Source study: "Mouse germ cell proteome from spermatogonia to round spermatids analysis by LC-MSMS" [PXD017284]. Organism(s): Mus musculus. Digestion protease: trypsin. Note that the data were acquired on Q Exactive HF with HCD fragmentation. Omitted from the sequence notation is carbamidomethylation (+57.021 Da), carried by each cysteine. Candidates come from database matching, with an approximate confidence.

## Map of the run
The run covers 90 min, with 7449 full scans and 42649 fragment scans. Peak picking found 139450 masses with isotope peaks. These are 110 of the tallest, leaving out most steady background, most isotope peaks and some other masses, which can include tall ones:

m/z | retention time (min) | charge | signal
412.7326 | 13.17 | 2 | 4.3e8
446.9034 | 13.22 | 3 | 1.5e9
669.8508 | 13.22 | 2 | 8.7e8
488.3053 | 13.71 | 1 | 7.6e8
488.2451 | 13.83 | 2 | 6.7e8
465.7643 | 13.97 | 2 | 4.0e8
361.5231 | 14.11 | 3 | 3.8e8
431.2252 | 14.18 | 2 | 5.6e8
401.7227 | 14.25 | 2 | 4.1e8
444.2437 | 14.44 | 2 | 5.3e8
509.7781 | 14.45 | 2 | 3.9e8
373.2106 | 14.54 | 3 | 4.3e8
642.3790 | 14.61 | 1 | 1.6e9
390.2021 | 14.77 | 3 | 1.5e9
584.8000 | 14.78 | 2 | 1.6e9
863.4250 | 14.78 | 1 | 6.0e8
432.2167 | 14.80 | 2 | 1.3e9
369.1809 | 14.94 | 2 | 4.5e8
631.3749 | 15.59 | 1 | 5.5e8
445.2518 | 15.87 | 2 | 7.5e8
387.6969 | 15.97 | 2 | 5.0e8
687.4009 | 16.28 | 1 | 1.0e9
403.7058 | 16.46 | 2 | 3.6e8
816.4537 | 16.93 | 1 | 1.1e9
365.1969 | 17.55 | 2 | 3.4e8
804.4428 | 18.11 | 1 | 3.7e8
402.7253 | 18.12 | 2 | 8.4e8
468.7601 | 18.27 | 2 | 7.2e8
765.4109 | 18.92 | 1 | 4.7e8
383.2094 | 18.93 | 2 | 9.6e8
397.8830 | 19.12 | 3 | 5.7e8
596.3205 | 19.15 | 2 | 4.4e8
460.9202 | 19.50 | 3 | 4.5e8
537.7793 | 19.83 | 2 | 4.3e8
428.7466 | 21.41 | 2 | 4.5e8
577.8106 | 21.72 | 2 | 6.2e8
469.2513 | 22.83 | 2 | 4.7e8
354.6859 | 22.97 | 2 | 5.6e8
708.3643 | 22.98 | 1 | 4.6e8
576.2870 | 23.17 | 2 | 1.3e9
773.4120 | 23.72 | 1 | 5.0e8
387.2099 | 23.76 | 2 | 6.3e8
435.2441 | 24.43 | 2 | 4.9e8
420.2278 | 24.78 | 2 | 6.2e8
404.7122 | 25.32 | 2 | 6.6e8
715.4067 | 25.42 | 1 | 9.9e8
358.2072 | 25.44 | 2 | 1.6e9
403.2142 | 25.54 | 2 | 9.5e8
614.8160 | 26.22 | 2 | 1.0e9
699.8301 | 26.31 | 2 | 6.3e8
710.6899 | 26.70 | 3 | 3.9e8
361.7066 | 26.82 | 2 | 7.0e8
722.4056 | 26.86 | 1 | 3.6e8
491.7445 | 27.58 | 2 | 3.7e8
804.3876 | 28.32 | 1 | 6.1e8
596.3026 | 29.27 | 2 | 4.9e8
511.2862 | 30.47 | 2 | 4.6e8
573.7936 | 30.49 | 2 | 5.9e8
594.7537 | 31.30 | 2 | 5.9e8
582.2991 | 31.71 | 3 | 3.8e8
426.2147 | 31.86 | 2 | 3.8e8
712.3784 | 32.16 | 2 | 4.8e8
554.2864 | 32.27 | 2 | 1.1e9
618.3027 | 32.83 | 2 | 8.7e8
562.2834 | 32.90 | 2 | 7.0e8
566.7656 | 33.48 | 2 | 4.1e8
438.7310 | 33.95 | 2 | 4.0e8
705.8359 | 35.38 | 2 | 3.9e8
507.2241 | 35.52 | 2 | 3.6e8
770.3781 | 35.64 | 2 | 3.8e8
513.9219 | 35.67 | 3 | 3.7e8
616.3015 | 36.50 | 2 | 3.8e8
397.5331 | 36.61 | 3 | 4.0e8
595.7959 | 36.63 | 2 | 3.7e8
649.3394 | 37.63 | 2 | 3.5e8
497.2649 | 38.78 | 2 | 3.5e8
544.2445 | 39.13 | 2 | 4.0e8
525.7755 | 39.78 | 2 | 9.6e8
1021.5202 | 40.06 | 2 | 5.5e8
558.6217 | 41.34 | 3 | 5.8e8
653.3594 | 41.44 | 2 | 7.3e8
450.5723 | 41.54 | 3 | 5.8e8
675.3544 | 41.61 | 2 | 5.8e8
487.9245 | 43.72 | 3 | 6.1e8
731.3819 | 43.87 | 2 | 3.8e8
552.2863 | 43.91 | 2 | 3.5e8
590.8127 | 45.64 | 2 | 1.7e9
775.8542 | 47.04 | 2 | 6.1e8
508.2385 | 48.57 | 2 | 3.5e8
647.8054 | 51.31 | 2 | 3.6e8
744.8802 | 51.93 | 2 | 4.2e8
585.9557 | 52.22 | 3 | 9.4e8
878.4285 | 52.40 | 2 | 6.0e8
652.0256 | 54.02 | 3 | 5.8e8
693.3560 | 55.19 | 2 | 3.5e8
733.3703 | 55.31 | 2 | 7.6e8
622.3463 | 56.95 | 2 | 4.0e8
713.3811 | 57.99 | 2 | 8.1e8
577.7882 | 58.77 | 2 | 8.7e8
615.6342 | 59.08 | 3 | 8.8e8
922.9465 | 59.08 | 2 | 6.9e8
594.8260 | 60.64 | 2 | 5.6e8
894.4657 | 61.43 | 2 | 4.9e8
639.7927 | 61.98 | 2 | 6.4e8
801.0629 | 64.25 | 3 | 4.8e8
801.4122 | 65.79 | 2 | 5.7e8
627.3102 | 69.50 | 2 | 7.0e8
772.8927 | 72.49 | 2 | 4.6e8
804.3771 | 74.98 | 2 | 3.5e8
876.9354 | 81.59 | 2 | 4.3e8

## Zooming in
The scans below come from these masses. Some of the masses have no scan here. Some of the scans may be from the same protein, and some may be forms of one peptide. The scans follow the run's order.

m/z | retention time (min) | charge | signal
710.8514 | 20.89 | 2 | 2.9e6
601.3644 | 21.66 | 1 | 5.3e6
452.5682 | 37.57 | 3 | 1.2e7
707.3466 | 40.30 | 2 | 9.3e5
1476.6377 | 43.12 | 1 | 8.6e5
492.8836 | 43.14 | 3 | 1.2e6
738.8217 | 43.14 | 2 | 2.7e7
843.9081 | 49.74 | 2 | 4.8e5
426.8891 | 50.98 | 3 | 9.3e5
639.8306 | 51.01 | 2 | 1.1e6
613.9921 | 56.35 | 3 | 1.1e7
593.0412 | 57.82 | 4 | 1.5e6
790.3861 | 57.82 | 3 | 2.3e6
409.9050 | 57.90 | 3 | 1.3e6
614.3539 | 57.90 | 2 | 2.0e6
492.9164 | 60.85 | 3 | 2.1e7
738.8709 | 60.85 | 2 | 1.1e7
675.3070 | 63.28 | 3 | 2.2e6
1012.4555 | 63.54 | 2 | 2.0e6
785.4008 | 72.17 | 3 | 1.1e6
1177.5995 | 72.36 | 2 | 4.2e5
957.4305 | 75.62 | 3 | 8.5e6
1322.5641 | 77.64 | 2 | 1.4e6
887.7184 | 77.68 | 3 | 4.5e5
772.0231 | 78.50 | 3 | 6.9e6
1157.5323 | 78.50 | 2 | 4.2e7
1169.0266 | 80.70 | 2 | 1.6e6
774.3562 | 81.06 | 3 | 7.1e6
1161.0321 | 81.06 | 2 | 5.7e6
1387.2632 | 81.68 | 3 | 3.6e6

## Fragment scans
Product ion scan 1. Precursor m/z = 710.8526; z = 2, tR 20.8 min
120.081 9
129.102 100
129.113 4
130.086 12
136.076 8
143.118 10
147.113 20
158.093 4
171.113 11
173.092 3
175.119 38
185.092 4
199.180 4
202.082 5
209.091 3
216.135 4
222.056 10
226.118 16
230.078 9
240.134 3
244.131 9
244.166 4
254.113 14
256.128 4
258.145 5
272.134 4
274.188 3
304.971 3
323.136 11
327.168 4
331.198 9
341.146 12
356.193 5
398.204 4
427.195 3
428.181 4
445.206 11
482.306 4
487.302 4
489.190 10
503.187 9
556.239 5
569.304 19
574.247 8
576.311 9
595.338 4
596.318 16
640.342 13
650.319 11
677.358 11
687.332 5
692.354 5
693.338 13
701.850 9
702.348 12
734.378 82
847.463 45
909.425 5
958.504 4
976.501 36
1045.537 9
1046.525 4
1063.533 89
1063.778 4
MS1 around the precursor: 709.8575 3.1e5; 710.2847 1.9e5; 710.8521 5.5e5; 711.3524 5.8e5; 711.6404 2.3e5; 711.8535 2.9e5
Candidate peptides:
#1 NDKSEIGTSSLNR (firm, 99%)
Source protein: Terminal uridylyltransferase 4 (Tut4, B2RX14)
Annotation: 175.119: y1, 576.311: y5, 677.358: y6, 734.378: y7, 847.463: y8, 976.501: y9, 1063.533: y10, 596.318: y11²⁺, 230.078: b2, 445.206: b4, 574.247: b5, 687.332: b6, 158.093: y1-NH3, 272.134: y2-NH3, 958.504: y9-H2O, 1045.537: y10-H2O, 341.146: b3-NH3, 427.195: b4-H2O, 428.181: b4-NH3, 556.239: b5-H2O, 202.082: a2, 701.850: p-H2O²⁺, 702.348: p-NH3²⁺, 143.118: int. IG-CO, 171.113: int. IG, 216.135: int. KS, 244.131: int. DK, 129.113: Imm-R

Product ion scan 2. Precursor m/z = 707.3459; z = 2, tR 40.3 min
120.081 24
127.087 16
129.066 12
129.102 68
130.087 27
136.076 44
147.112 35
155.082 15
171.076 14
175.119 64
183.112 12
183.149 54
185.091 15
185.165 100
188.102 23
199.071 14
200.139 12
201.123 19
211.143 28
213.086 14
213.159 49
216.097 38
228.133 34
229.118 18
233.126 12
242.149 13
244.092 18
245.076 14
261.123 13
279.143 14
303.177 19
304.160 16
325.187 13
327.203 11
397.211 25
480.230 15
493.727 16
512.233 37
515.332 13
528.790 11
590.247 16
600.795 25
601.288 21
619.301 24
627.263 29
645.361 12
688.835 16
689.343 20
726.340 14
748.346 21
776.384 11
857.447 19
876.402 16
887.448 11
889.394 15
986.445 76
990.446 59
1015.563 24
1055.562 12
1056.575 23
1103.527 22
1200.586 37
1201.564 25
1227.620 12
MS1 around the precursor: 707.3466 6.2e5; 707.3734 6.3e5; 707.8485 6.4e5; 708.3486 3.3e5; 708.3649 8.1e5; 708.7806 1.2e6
Candidate peptides:
#1 LVNTPYVDN[+0.9840]SYK (firm, 99%)
Source protein: Serine beta-lactamase-like protein LACTB, mitochondrial (Lactb, Q9EP89)
Annotation: 147.112: y1, 397.211: y3, 512.233: y4, 627.263: y5, 726.340: y6, 889.394: y7, 986.445: y8, 493.727: y8²⁺, 213.159: b2, 327.203: b3, 129.102: y1-H2O, 130.087: y1-NH3, 185.165: a2, 590.247: int. PYVDN[+0.9840], 136.076: Imm-Y

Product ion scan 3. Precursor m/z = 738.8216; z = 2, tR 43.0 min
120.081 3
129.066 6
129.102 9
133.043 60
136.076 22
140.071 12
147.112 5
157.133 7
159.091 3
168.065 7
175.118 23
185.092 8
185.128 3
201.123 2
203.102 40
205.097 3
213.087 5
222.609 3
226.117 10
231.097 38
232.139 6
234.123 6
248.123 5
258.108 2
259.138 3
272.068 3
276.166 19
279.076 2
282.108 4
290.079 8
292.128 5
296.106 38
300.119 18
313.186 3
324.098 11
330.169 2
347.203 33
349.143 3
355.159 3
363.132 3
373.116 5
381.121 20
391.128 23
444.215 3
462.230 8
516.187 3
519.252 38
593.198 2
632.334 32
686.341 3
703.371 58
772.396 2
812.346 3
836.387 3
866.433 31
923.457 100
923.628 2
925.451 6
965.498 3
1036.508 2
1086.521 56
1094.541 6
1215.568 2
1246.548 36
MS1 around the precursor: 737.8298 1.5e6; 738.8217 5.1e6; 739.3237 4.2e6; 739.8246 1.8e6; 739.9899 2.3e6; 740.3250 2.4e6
Candidate peptides:
#1 TECYGYALGDATR (firm, 99%)
Source protein: Serine/threonine-protein phosphatase 5 (Ppp5c, Q60676)
Annotation: 175.118: y1, 276.166: y2, 347.203: y3, 462.230: y4, 519.252: y5, 632.334: y6, 703.371: y7, 866.433: y8, 923.457: y9, 1086.521: y10, 1246.548: y11, 231.097: b2, 391.128: b3, 259.138: y2-NH3, 444.215: y4-H2O, 686.341: y7-NH3, 213.087: b2-H2O, 373.116: b3-H2O, 593.198: b5-H2O, 203.102: a2, 363.132: a3, 157.133: int. AL-CO, 185.128: int. AL, 272.068: int. EC-H2O, 290.079: int. EC, 292.128: int. GYA, 296.106: int. CY-CO, 324.098: int. CY, 381.121: int. CYG, 133.043: Imm-C(cam), 136.076: Imm-Y

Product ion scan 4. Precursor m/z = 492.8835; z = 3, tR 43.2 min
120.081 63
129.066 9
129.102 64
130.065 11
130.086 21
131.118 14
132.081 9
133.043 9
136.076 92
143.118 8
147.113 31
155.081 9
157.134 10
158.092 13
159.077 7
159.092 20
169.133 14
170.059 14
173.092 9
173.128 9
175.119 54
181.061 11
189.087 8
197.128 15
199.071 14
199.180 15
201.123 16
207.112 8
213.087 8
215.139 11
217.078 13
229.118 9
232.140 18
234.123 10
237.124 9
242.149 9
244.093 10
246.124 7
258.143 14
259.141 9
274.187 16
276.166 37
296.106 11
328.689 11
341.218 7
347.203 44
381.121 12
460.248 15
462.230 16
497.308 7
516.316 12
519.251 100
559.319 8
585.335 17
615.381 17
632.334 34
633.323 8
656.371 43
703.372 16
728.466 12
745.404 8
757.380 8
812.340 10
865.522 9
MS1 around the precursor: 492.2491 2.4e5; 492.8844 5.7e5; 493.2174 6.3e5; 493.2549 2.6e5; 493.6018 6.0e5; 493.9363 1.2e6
Same neutral mass as scan 3, at another charge and at about the same time. The peaks in common include that scan's y1, y2, y3, y4, y5, y6 and y7.
Candidate peptides:
#1 TECYGYALGDATR (firm, 99%)
Source protein: Serine/threonine-protein phosphatase 5 (Ppp5c, Q60676)
Annotation: 175.119: y1, 276.166: y2, 347.203: y3, 462.230: y4, 519.251: y5, 632.334: y6, 703.372: y7, 158.092: y1-NH3, 259.141: y2-NH3, 213.087: b2-H2O, 242.149: int. ALG, 244.093: int. GDA, 381.121: int. CYG, 133.043: Imm-C(cam), 136.076: Imm-Y

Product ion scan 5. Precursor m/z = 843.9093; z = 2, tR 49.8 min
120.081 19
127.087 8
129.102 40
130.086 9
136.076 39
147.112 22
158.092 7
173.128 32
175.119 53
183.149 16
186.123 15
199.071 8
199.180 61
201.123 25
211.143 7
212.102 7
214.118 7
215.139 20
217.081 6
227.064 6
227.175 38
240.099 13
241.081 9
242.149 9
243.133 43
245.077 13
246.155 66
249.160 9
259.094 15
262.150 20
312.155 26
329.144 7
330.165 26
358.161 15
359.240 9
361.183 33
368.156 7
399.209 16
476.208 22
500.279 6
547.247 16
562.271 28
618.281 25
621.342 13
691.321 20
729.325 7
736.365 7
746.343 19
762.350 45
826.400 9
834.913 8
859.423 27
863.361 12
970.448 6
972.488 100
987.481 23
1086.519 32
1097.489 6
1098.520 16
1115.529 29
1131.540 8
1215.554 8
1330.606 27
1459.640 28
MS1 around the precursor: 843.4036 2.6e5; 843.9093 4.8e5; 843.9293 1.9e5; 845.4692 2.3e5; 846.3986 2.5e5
Candidate peptides:
#1 ILEDENPLAEYHSR at M+1 (firm, 99%)
Source protein: Activating signal cointegrator 1 (Trip4, Q9QXN3)
Annotation: 175.119: y1, 262.150: y2, 399.209: y3, 562.271: y4, 691.321: y5, 762.350: y6, 972.488: y8, 1330.606: y11, 1459.640: y12, 227.175: b2, 158.092: y1-NH3, 199.180: a2, 358.161: int. LED, 136.076: Imm-Y

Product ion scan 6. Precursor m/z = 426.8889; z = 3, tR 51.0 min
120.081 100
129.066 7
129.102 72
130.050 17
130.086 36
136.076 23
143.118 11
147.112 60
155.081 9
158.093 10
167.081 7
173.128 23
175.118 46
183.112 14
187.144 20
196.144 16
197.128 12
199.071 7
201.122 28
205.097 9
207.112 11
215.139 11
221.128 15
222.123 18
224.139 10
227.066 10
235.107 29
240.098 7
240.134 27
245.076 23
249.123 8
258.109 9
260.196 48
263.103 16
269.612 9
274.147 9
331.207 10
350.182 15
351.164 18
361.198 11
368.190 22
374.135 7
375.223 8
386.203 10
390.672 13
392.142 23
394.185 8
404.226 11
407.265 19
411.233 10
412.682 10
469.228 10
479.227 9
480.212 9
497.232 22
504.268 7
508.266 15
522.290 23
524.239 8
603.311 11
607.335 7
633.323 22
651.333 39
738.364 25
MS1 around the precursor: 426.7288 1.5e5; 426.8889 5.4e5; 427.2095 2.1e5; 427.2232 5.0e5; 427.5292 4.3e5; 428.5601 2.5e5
Candidate peptides:
#1 EKQELEDFLK (firm, 99%)
Source protein: Rab GTPase-binding effector protein 1 (Rabep1, O35551)
Annotation: 147.112: y1, 260.196: y2, 407.265: y3, 522.290: y4, 651.333: y5, 386.203: b3, 129.102: y1-H2O, 130.086: y1-NH3, 633.323: y5-H2O, 240.134: b2-H2O, 368.190: b3-H2O, 497.232: b4-H2O, 249.123: b4-H2O²⁺, 374.135: int. EDF-H2O, 392.142: int. EDF, 120.081: Imm-F

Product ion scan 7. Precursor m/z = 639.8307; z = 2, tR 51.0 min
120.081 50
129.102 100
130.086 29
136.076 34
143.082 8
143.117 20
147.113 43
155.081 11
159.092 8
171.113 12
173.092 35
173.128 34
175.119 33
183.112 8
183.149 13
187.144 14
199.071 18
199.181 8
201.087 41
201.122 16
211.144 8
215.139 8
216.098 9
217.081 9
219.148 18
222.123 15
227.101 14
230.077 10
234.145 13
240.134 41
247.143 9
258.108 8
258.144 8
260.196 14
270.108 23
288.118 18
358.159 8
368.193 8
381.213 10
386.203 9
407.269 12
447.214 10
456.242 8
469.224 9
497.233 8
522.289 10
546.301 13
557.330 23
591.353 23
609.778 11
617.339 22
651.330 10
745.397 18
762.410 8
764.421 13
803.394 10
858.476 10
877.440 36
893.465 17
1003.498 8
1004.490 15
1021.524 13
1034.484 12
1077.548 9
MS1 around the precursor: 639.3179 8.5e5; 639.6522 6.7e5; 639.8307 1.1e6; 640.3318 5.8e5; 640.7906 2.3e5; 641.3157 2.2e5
The same neutral mass as scan 6, in a different charge state and at about the same time. Shared peaks include that scan's b3, y1, y2, y3, y4 and y5.
Candidate peptides:
#1 EKQELEDFLK (firm, 99%)
Source protein: Rab GTPase-binding effector protein 1 (Rabep1, O35551)
Annotation: 147.113: y1, 260.196: y2, 407.269: y3, 522.289: y4, 651.330: y5, 764.421: y6, 893.465: y7, 1021.524: y8, 258.144: b2, 386.203: b3, 129.102: y1-H2O, 130.086: y1-NH3, 1003.498: y8-H2O, 1004.490: y8-NH3, 240.134: b2-H2O, 368.193: b3-H2O, 497.233: b4-H2O, 358.159: int. LED, 120.081: Imm-F

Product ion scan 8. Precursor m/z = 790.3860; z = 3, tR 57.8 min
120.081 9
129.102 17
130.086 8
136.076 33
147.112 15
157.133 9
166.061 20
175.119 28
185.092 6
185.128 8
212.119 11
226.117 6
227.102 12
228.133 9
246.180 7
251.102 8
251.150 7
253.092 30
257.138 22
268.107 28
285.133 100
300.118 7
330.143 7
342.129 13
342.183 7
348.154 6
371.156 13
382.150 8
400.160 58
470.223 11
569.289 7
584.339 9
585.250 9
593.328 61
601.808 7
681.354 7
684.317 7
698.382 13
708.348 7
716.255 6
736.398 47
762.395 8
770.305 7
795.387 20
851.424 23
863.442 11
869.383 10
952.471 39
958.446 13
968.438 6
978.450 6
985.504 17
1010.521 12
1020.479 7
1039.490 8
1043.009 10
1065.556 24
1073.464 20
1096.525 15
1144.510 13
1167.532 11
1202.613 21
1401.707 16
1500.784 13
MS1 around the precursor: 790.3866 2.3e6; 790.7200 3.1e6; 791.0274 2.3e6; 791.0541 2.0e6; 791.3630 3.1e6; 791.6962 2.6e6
Candidate peptides:
#1 FHDPDSAVVAQHLTN[+0.9840]TVFVDR (firm, 99%)
Source protein: Serine and arginine-rich splicing factor 11 (Srsf11, E9Q6E5)
Annotation: 175.119: y1, 736.398: y6, 851.424: y7, 952.471: y8, 1065.556: y9, 1202.613: y10, 601.808: y10²⁺, 1401.707: y12, 1500.784: y13, 985.504: y18²⁺, 1043.009: y19²⁺, 285.133: b2, 400.160: b3, 770.305: b7, 869.383: b8, 968.438: b9, 1039.490: b10, 1167.532: b11, 382.150: b3-H2O, 257.138: a2, 251.150: int. HL, 253.092: int. HD, 300.118: int. PDS, 371.156: int. PDSA, 470.223: int. PDSAV, 569.289: int. PDSAVV, 120.081: Imm-F

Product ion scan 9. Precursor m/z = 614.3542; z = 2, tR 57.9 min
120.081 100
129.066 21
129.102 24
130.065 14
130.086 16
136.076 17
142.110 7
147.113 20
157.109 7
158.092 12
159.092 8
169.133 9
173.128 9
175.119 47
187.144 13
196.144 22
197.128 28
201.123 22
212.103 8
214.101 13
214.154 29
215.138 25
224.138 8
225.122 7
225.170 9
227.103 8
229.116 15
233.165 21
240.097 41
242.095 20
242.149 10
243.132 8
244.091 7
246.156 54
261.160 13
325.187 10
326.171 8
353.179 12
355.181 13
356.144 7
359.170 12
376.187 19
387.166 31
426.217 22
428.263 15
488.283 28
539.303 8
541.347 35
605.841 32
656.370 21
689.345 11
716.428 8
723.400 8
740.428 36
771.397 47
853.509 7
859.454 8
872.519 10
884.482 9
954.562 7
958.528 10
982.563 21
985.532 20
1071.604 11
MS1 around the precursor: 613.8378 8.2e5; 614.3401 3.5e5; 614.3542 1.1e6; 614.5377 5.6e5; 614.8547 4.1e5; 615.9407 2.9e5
Candidate peptides:
#1 RLLIEDLEAR (firm, 99%)
Source protein: NADH dehydrogenase [ubiquinone] 1 alpha subcomplex subunit 13 (Ndufa13, Q9ERS2)
Annotation: 175.119: y1, 246.156: y2, 488.283: y4, 958.528: y8, 1071.604: y9, 740.428: b6, 853.509: b7, 982.563: b8, 157.109: y1-H2O, 158.092: y1-NH3, 723.400: b6-NH3, 954.562: a8, 605.841: p-NH3²⁺

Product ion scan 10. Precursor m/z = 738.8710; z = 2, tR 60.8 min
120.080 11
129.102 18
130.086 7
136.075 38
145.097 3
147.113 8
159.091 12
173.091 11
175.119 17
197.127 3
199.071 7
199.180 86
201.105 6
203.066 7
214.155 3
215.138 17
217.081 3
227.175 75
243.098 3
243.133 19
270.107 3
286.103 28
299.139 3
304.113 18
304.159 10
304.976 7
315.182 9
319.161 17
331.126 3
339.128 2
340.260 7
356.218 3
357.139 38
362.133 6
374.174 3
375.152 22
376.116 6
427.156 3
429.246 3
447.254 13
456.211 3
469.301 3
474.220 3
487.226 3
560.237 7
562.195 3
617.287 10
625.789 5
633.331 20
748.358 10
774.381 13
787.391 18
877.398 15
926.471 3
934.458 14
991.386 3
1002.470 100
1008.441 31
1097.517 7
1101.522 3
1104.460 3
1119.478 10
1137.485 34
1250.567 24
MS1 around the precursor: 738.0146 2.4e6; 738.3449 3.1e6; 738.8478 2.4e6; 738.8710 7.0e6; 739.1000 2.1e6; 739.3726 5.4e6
Candidate peptides:
#1 LLIEMEDWKGDK (firm, 99%)
Source protein: Fibrinogen beta chain (Fgb, Q8K0E8)
Annotation: 147.113: y1, 319.161: y3, 447.254: y4, 633.331: y5, 748.358: y6, 877.398: y7, 1008.441: y8, 1137.485: y9, 1250.567: y10, 625.789: y10²⁺, 227.175: b2, 340.260: b3, 469.301: b4, 129.102: y1-H2O, 130.086: y1-NH3, 429.246: y4-H2O, 1119.478: y9-H2O, 560.237: y9-H2O²⁺, 199.180: a2, 215.138: int. IE-CO, 243.133: int. IE, 315.182: int. WK, 356.218: int. LIE, 374.174: int. IEM, 376.116: int. MED, 487.226: int. DWKG, 562.195: int. MEDW, 159.091: Imm-W

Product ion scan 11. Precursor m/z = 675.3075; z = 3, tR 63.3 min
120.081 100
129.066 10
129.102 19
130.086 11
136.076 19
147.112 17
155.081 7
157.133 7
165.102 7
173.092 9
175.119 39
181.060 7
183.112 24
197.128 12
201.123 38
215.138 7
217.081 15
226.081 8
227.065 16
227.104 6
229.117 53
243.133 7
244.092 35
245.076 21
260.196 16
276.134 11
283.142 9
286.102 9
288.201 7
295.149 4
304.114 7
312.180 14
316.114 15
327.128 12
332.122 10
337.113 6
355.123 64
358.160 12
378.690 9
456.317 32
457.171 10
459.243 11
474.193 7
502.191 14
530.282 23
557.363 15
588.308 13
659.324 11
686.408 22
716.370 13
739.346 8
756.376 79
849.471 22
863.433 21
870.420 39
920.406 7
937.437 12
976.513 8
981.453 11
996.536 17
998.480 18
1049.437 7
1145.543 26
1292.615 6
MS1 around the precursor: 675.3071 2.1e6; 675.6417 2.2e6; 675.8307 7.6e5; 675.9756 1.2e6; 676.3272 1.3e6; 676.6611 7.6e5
Candidate peptides:
#1 LDEATDSFFQNPEAFHR (firm, 99%)
Source protein: DCN1-like protein 2 (Dcun1d2, Q8BZJ7)
Annotation: 175.119: y1, 312.180: y2, 459.243: y3, 530.282: y4, 659.324: y5, 756.376: y6, 378.690: y6²⁺, 870.420: y7, 998.480: y8, 1145.543: y9, 1292.615: y10, 229.117: b2, 358.160: b3, 295.149: y2-NH3, 739.346: y6-NH3, 981.453: y8-NH3, 201.123: a2, 155.081: int. AT-H2O, 173.092: int. AT, 217.081: int. TD, 227.065: int. DE-H2O, 227.104: int. PE, 245.076: int. DE, 276.134: int. FQ, 286.102: int. TDS-H2O, 304.114: int. TDS, 316.114: int. DEA, 120.081: Imm-F

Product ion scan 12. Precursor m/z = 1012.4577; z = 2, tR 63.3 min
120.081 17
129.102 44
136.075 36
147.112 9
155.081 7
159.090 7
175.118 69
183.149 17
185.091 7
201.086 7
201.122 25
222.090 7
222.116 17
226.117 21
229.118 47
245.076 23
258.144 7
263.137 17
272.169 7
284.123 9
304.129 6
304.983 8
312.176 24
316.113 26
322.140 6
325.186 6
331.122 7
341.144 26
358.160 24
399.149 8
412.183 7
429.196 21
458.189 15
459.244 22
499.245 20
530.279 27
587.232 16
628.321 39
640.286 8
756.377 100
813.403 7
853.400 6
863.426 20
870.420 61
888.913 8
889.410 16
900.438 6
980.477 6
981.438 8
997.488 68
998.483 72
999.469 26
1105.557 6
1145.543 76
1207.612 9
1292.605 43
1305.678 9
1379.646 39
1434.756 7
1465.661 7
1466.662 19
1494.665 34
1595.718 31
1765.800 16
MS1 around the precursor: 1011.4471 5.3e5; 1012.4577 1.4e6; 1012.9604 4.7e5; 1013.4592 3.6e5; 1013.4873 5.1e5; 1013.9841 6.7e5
The same neutral mass as scan 11, at another charge and at about the same time. The peaks in common include scan 11's y2, y3, y4, y6, y7, y8, y9 and y10.
Candidate peptides:
#1 LDEATDSFFQNPEAFHR (firm, 99%)
Source protein: DCN1-like protein 2 (Dcun1d2, Q8BZJ7)
Annotation: 175.118: y1, 312.176: y2, 459.244: y3, 530.279: y4, 756.377: y6, 870.420: y7, 998.483: y8, 1145.543: y9, 1292.605: y10, 1379.646: y11, 1595.718: y13, 229.118: b2, 358.160: b3, 429.196: b4, 853.400: y7-NH3, 201.122: a2, 201.086: int. EA, 245.076: int. DE, 316.113: int. DEA, 341.144: int. NPE, 412.183: int. NPEA, 120.081: Imm-F

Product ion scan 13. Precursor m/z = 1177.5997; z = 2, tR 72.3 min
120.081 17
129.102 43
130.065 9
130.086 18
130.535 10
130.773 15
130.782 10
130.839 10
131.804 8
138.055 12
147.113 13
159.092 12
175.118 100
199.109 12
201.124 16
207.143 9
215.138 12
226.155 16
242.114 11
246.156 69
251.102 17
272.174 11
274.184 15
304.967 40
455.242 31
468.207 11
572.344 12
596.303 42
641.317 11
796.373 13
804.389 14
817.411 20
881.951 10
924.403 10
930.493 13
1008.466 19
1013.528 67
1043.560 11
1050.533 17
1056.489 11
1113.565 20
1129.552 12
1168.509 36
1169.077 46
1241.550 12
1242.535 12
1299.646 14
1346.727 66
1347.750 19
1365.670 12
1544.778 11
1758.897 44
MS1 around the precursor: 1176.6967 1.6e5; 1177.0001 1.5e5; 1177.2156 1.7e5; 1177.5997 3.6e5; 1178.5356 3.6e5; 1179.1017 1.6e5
Candidate peptides:
#1 KPSGPEPEADGFVLLGATANEVR (good, 90%)
Source protein: UMAP1-MVP12 associated (UMA) domain containing 1 (Umad1, E0CX23)
Annotation: 175.118: y1, 274.184: y2, 817.411: y8, 930.493: y9, 1346.727: y13, 1758.897: y17, 1113.565: y22²⁺, 226.155: b2, 596.303: b6, 1008.466: b10, 804.389: b8-H2O, 1169.077: p-NH3²⁺, 242.114: int. PSG, 468.207: int. PSGPE, 120.081: Imm-F

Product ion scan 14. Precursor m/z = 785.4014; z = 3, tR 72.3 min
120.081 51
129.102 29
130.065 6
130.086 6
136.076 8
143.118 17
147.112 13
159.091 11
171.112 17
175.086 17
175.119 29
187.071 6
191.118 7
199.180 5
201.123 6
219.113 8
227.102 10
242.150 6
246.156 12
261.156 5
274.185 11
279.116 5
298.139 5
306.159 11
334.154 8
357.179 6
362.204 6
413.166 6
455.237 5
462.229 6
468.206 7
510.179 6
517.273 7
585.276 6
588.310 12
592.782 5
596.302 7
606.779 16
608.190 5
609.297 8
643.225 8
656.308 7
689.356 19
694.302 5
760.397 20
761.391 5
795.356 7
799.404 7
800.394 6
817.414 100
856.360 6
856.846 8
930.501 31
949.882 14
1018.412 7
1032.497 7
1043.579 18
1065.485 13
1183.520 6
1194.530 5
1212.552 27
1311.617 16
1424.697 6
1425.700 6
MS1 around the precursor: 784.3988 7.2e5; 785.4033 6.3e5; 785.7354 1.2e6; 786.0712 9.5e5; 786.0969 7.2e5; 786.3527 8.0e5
The same neutral mass as scan 13, in a different charge state and at about the same time. The peaks in common include that scan's b6, y1, y2, y8 and y9.
Candidate peptides:
#1 KPSGPEPEADGFVLLGATANEVR (firm, 99%)
Source protein: UMAP1-MVP12 associated (UMA) domain containing 1 (Umad1, E0CX23)
Annotation: 175.119: y1, 274.185: y2, 517.273: y4, 588.310: y5, 689.356: y6, 760.397: y7, 817.414: y8, 930.501: y9, 1043.579: y10, 596.302: b6, 1065.485: b11, 1212.552: b12, 606.779: b12²⁺, 1311.617: b13, 656.308: b13²⁺, 1424.697: b14, 799.404: y8-H2O, 800.394: y8-NH3, 1194.530: b12-H2O, 1032.497: b21-NH3²⁺, 143.118: int. LG-CO, 171.112: int. LG, 187.071: int. AD, 227.102: int. PE, 242.150: int. LGA, 298.139: int. PEA, 413.166: int. PEAD, 468.206: int. PSGPE, 120.081: Imm-F, 1425.700: b14+i

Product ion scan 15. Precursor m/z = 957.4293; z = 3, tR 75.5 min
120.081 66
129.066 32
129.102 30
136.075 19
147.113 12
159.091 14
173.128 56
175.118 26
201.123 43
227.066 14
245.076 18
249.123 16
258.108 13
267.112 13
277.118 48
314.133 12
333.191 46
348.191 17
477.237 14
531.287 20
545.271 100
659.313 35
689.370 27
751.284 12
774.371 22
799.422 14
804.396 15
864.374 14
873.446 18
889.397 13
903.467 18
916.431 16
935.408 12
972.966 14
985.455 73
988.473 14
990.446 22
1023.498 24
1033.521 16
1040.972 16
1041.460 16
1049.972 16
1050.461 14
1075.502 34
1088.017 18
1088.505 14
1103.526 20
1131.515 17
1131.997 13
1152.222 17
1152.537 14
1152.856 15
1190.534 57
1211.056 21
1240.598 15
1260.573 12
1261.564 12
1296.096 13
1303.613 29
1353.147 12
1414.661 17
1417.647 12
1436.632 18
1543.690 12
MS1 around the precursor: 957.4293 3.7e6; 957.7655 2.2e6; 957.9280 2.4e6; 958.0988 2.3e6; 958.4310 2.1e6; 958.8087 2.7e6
Candidate peptides:
#1 VKAEELESFCEGGMLDSDTLNPDWK (fair, 65%)
#2 SIFEMYEPSELESSHLTDQDNEIR at M+1 (speculative, 30%)
Source protein: SR-related and CTD-associated factor 4 (Scaf4, Q7TSH6), if the peptide is right
Annotation, assuming the first: 147.113: y1, 333.191: y2, 545.271: y4, 659.313: y5, 873.446: y7, 988.473: y8, 1075.502: y9, 1190.534: y10, 1303.613: y11, 799.422: b7, 1033.521: b9, 1436.632: b13, 129.102: y1-H2O, 889.397: b16-H2O²⁺, 477.237: int. LESF, 120.081: Imm-F, 159.091: Imm-W

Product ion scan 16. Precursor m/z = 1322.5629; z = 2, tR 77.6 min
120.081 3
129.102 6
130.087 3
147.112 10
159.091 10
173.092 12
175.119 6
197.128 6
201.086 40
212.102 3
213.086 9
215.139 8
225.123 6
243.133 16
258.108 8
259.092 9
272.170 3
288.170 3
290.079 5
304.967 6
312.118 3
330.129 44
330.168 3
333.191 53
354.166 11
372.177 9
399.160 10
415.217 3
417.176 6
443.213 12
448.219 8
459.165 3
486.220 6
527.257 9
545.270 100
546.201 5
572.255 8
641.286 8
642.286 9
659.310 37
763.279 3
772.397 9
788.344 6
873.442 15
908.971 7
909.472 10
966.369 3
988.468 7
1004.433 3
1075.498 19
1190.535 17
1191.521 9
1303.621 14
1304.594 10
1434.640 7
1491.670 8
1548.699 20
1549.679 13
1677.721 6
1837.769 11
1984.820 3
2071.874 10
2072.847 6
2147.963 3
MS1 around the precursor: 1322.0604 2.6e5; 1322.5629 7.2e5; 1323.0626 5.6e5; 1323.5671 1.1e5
Candidate peptides:
#1 AEELESFCEGGMLDSDTLNPDWK at M+1 (firm, 99%)
Source protein: SR-related and CTD-associated factor 4 (Scaf4, Q7TSH6)
Annotation: 147.112: y1, 333.191: y2, 448.219: y3, 545.270: y4, 659.310: y5, 772.397: y6, 873.442: y7, 988.468: y8, 1075.498: y9, 1190.535: y10, 1303.621: y11, 1434.640: y12, 1491.670: y13, 1548.699: y14, 1677.721: y15, 1837.769: y16, 2071.874: y18, 201.086: b2, 330.129: b3, 443.213: b4, 572.255: b5, 1984.820: b18, 129.102: y1-H2O, 130.087: y1-NH3, 527.257: y4-H2O, 642.286: y5-NH3, 312.118: b3-H2O, 641.286: b6-H2O, 788.344: b7-H2O, 173.092: a2, 415.217: a4, 197.128: int. TL-H2O, 212.102: int. NP, 213.086: int. PD, 215.139: int. TL, 225.123: int. EL-H2O, 243.133: int. EL, 259.092: int. EE, 290.079: int. CE, 330.168: int. LES, 354.166: int. EEL-H2O, 372.177: int. EEL, 120.081: Imm-F, 159.091: Imm-W

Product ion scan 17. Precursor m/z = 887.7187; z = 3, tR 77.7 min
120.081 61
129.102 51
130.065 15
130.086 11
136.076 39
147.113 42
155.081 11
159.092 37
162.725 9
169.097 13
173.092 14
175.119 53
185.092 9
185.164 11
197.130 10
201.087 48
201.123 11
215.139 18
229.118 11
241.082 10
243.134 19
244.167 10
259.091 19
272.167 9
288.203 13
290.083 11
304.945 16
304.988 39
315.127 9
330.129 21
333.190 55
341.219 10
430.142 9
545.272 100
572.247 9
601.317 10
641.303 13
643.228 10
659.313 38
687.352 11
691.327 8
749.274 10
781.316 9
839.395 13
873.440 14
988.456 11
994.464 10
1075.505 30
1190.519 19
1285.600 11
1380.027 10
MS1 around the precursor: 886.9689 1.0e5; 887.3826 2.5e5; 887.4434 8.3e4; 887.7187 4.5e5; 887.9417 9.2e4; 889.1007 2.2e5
Candidate peptides:
#1 AEELESFCEGGM[+15.9949]LDSDTLNPDWK at M+2 (good, 90%)
Source protein: SR-related and CTD-associated factor 4 (Scaf4, Q7TSH6)
Annotation: 147.113: y1, 333.190: y2, 545.272: y4, 659.313: y5, 873.440: y7, 1075.505: y9, 1190.519: y10, 201.087: b2, 330.129: b3, 572.247: b5, 129.102: y1-H2O, 130.086: y1-NH3, 641.303: y5-H2O, 1285.600: y11-H2O, 173.092: a2, 201.123: int. LD-CO, 215.139: int. TL, 229.118: int. LD, 241.082: int. EE-H2O, 243.134: int. EL, 259.091: int. EE, 120.081: Imm-F, 159.092: Imm-W

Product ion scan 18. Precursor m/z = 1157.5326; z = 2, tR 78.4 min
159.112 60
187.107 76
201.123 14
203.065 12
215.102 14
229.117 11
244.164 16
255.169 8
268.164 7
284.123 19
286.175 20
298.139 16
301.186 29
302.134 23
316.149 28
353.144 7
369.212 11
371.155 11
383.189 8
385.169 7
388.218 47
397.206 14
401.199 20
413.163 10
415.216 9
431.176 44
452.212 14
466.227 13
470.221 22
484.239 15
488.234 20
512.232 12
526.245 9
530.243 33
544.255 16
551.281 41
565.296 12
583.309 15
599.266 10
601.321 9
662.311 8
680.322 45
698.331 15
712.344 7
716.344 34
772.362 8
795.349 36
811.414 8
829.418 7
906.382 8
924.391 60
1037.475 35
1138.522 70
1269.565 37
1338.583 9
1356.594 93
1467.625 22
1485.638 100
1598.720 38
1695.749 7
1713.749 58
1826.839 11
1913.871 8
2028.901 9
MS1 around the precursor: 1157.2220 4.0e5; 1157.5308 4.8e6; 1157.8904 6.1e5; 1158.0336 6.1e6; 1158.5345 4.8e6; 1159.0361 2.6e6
Candidate peptides:
#1 SVVDSLDIESMTIEDEYSGPK (firm, 99%)
Source protein: Serine/threonine-protein phosphatase 5 (Ppp5c, Q60676)
Annotation: 244.164: y2, 301.186: y3, 388.218: y4, 551.281: y5, 680.322: y6, 795.349: y7, 924.391: y8, 1037.475: y9, 1138.522: y10, 1269.565: y11, 1356.594: y12, 1485.638: y13, 1598.720: y14, 1713.749: y15, 1826.839: y16, 1913.871: y17, 2028.901: y18, 187.107: b2, 286.175: b3, 401.199: b4, 488.234: b5, 601.321: b6, 716.344: b7, 662.311: y6-H2O, 906.382: y8-H2O, 1338.583: y12-H2O, 1467.625: y13-H2O, 1695.749: y15-H2O, 268.164: b3-H2O, 383.189: b4-H2O, 470.221: b5-H2O, 583.309: b6-H2O, 698.331: b7-H2O, 811.414: b8-H2O, 159.112: a2, 201.123: int. SL, 203.065: int. DS, 215.102: int. VD, 229.117: int. LD, 284.123: int. VDS-H2O, 298.139: int. DSL-H2O, 302.134: int. VDS, 316.149: int. DSL, 415.216: int. VDSL, 431.176: int. DSLD

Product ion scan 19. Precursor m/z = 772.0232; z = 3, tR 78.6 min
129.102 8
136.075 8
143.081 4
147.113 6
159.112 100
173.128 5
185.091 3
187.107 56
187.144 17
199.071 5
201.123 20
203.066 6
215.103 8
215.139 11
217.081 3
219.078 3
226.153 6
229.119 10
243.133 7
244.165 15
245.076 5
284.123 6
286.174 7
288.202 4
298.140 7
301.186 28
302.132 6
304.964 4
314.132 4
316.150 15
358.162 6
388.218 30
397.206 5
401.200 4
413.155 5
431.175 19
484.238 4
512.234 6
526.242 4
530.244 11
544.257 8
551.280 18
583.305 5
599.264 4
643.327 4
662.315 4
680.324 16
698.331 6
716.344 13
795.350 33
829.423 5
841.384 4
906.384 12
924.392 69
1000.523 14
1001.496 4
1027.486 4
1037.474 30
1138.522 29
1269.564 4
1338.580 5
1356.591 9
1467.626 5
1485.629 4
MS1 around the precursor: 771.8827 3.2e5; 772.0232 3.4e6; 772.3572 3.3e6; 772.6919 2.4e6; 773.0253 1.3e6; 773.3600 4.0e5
The same neutral mass as scan 18, at another charge and at about the same time. The peaks in common include that scan's y6, y7, y8, y9, y10, y11, y12 and y13.
Candidate peptides:
#1 SVVDSLDIESMTIEDEYSGPK (firm, 99%)
Source protein: Serine/threonine-protein phosphatase 5 (Ppp5c, Q60676)
Annotation: 147.113: y1, 244.165: y2, 301.186: y3, 388.218: y4, 551.280: y5, 680.324: y6, 795.350: y7, 924.392: y8, 1037.474: y9, 1138.522: y10, 1269.564: y11, 1356.591: y12, 1485.629: y13, 187.107: b2, 286.174: b3, 401.200: b4, 716.344: b7, 829.423: b8, 129.102: y1-H2O, 226.153: y2-H2O, 662.315: y6-H2O, 906.384: y8-H2O, 1338.580: y12-H2O, 1467.626: y13-H2O, 583.305: b6-H2O, 698.331: b7-H2O, 1027.486: b10-H2O, 159.112: a2, 173.128: int. SL-CO, 187.144: int. TI-CO, 199.071: int. ES-H2O, 201.123: int. SL, 203.066: int. DS, 215.103: int. VD, 215.139: int. TI, 217.081: int. ES, 219.078: int. SM, 229.119: int. LD, 243.133: int. IE, 245.076: int. ED, 284.123: int. VDS-H2O, 298.140: int. DSL-H2O, 302.132: int. VDS, 316.150: int. DSL, 358.162: int. DIE, 431.175: int. DSLD, 136.075: Imm-Y

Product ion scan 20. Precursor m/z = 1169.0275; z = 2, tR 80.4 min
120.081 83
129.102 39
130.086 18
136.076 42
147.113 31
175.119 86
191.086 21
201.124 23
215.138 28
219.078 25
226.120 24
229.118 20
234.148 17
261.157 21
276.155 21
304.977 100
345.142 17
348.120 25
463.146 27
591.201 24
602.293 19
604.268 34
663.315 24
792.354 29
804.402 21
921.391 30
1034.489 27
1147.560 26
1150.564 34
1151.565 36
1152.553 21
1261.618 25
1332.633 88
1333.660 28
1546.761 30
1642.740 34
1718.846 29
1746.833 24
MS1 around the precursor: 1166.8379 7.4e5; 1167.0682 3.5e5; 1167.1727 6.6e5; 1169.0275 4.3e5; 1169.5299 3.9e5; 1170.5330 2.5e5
Candidate peptides:
#1 M[+15.9949]AEDQAETIANLIEECGGLEK (firm, 99%)
Source protein: Importin subunit alpha-3 (Kpna4, O35343)
Annotation: 147.113: y1, 276.155: y2, 663.315: y6, 792.354: y7, 921.391: y8, 1034.489: y9, 1147.560: y10, 1261.618: y11, 1332.633: y12, 1546.761: y14, 1746.833: y16, 219.078: b2, 348.120: b3, 463.146: b4, 591.201: b5, 129.102: y1-H2O, 130.086: y1-NH3, 191.086: a2

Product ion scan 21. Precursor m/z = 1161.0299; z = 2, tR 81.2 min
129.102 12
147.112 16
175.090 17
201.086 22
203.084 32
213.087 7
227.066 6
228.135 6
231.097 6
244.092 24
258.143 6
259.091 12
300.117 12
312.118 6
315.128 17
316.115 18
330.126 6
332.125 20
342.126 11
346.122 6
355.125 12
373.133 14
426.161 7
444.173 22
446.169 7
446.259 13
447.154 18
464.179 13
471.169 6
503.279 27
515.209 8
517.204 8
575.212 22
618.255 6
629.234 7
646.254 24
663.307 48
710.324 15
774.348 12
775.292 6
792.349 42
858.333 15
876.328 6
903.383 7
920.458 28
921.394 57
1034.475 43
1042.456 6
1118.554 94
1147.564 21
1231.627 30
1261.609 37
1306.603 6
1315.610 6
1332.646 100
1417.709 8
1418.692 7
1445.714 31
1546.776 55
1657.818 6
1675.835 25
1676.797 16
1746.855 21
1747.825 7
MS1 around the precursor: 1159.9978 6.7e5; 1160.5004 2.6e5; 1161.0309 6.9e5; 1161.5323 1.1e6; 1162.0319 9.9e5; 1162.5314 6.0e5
Relative to scan 20, this peptide measures about 16.00 Da lighter. Recurring here: that scan's y7, y8, y9, y10, y11, y12, y14 and y16. Moved by the same mass: scan 20's b2 to 203.084, b3 to 332.125, b4 to 447.154, b5 to 575.212.
Candidate peptides:
#1 MAEDQAETIANLIEECGGLEK (firm, 99%)
Source protein: Importin subunit alpha-3 (Kpna4, O35343)
Annotation: 147.112: y1, 446.259: y4, 503.279: y5, 663.307: y6, 792.349: y7, 921.394: y8, 1034.475: y9, 1147.564: y10, 1261.609: y11, 1332.646: y12, 1445.714: y13, 1546.776: y14, 1675.835: y15, 1746.855: y16, 203.084: b2, 332.125: b3, 447.154: b4, 575.212: b5, 646.254: b6, 775.292: b7, 876.328: b8, 129.102: y1-H2O, 258.143: y2-H2O, 774.348: y7-H2O, 903.383: y8-H2O, 1315.610: y12-NH3, 1657.818: y15-H2O, 858.333: b8-H2O, 1042.456: b10-H2O, 175.090: a2, 618.255: a6, 201.086: int. AE, 213.087: int. ET-H2O, 228.135: int. NL, 231.097: int. ET, 244.092: int. DQ, 259.091: int. EE, 315.128: int. DQA, 316.115: int. AED, 355.125: int. EDQ-H2O, 373.133: int. EDQ, 444.173: int. AEDQ

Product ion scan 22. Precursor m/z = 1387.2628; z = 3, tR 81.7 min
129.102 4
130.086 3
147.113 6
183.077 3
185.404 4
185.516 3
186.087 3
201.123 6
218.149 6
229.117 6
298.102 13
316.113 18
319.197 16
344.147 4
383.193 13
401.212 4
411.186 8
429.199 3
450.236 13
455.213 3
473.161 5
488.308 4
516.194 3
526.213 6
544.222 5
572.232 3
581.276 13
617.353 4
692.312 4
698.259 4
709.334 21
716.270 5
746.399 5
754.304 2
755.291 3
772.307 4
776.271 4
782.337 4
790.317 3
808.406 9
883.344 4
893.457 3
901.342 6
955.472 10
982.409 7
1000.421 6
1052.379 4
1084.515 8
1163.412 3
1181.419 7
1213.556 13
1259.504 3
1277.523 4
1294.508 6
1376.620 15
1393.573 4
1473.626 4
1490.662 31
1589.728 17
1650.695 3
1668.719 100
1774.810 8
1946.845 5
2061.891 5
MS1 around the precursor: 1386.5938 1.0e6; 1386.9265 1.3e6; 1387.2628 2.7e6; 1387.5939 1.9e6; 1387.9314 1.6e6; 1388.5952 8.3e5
Candidate peptides:
#1 CHAANPN[+0.9840]GRYYWGGLYSWDMSKHGTDDGVVWMNWK (speculative, 30%)
#2 CHAANPNGRYYWGGLYSWDMSKHGTDDGVVWMN[+0.9840]WK (speculative, 15%)
#3 CHAANPNGRYYWGGLYSWDMSKHGTDDGVVWMNWK at M+1 (speculative, 5%)
Source protein: Fibrinogen beta chain (Fgb, Q8K0E8), if the peptide is right
Annotation, assuming the first: 147.113: y1, 298.102: b2, 129.102: y1-H2O, 130.086: y1-NH3, 1473.626: b12-H2O

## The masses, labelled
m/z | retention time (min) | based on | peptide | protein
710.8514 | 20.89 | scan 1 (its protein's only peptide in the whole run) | NDKSEIGTSSLNR | Tut4 (rests on one peptide)
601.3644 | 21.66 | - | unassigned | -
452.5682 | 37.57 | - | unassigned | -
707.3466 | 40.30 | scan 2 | LVNTPYVDN[+0.9840]SYK | Lactb
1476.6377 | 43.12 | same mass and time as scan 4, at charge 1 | TECYGYALGDATR | Ppp5c
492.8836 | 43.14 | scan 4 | TECYGYALGDATR | Ppp5c
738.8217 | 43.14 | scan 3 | TECYGYALGDATR | Ppp5c
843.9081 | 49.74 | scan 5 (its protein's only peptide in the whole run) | ILEDENPLAEYHSR at M+1 | Trip4 (rests on one peptide)
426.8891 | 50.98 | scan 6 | EKQELEDFLK | Rabep1
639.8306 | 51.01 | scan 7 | EKQELEDFLK | Rabep1
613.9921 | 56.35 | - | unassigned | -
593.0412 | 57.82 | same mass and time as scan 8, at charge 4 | FHDPDSAVVAQHLTN[+0.9840]TVFVDR | Srsf11
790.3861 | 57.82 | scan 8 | FHDPDSAVVAQHLTN[+0.9840]TVFVDR | Srsf11
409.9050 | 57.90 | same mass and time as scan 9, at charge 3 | RLLIEDLEAR | Ndufa13
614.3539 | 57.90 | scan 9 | RLLIEDLEAR | Ndufa13
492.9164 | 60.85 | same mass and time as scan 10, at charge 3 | LLIEMEDWKGDK | Fgb
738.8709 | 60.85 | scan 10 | LLIEMEDWKGDK | Fgb
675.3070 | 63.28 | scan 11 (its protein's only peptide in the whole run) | LDEATDSFFQNPEAFHR | Dcun1d2 (rests on one peptide)
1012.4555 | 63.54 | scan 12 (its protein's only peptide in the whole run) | LDEATDSFFQNPEAFHR | Dcun1d2 (rests on one peptide)
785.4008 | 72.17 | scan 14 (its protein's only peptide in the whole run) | KPSGPEPEADGFVLLGATANEVR | Umad1 (rests on one peptide)
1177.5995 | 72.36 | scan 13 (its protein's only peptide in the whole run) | KPSGPEPEADGFVLLGATANEVR | Umad1 (rests on one peptide)
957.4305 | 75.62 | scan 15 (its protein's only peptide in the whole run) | VKAEELESFCEGGMLDSDTLNPDWK (uncertain) | Scaf4, if the peptide is right (rests on one peptide)
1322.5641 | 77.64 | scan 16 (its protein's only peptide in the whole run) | AEELESFCEGGMLDSDTLNPDWK at M+1 | Scaf4 (rests on one peptide)
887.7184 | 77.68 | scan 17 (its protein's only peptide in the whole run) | AEELESFCEGGM[+15.9949]LDSDTLNPDWK at M+2 | Scaf4 (rests on one peptide)
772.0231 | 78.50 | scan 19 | SVVDSLDIESMTIEDEYSGPK | Ppp5c
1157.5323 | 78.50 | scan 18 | SVVDSLDIESMTIEDEYSGPK | Ppp5c
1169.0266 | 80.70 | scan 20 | M[+15.9949]AEDQAETIANLIEECGGLEK | Kpna4
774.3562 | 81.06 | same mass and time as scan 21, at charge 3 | MAEDQAETIANLIEECGGLEK | Kpna4
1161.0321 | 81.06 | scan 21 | MAEDQAETIANLIEECGGLEK | Kpna4
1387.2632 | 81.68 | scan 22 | CHAANPN[+0.9840]GRYYWGGLYSWDMSKHGTDDGVVWMNWK (only a guess) | Fgb, if the peptide is right

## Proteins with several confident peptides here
- Scans 3, 4, 18 and 19: 2 peptides of Serine/threonine-protein phosphatase 5 (Ppp5c, Q60676). These scans cover residues 75-87 and 160-180 of its 499 residues.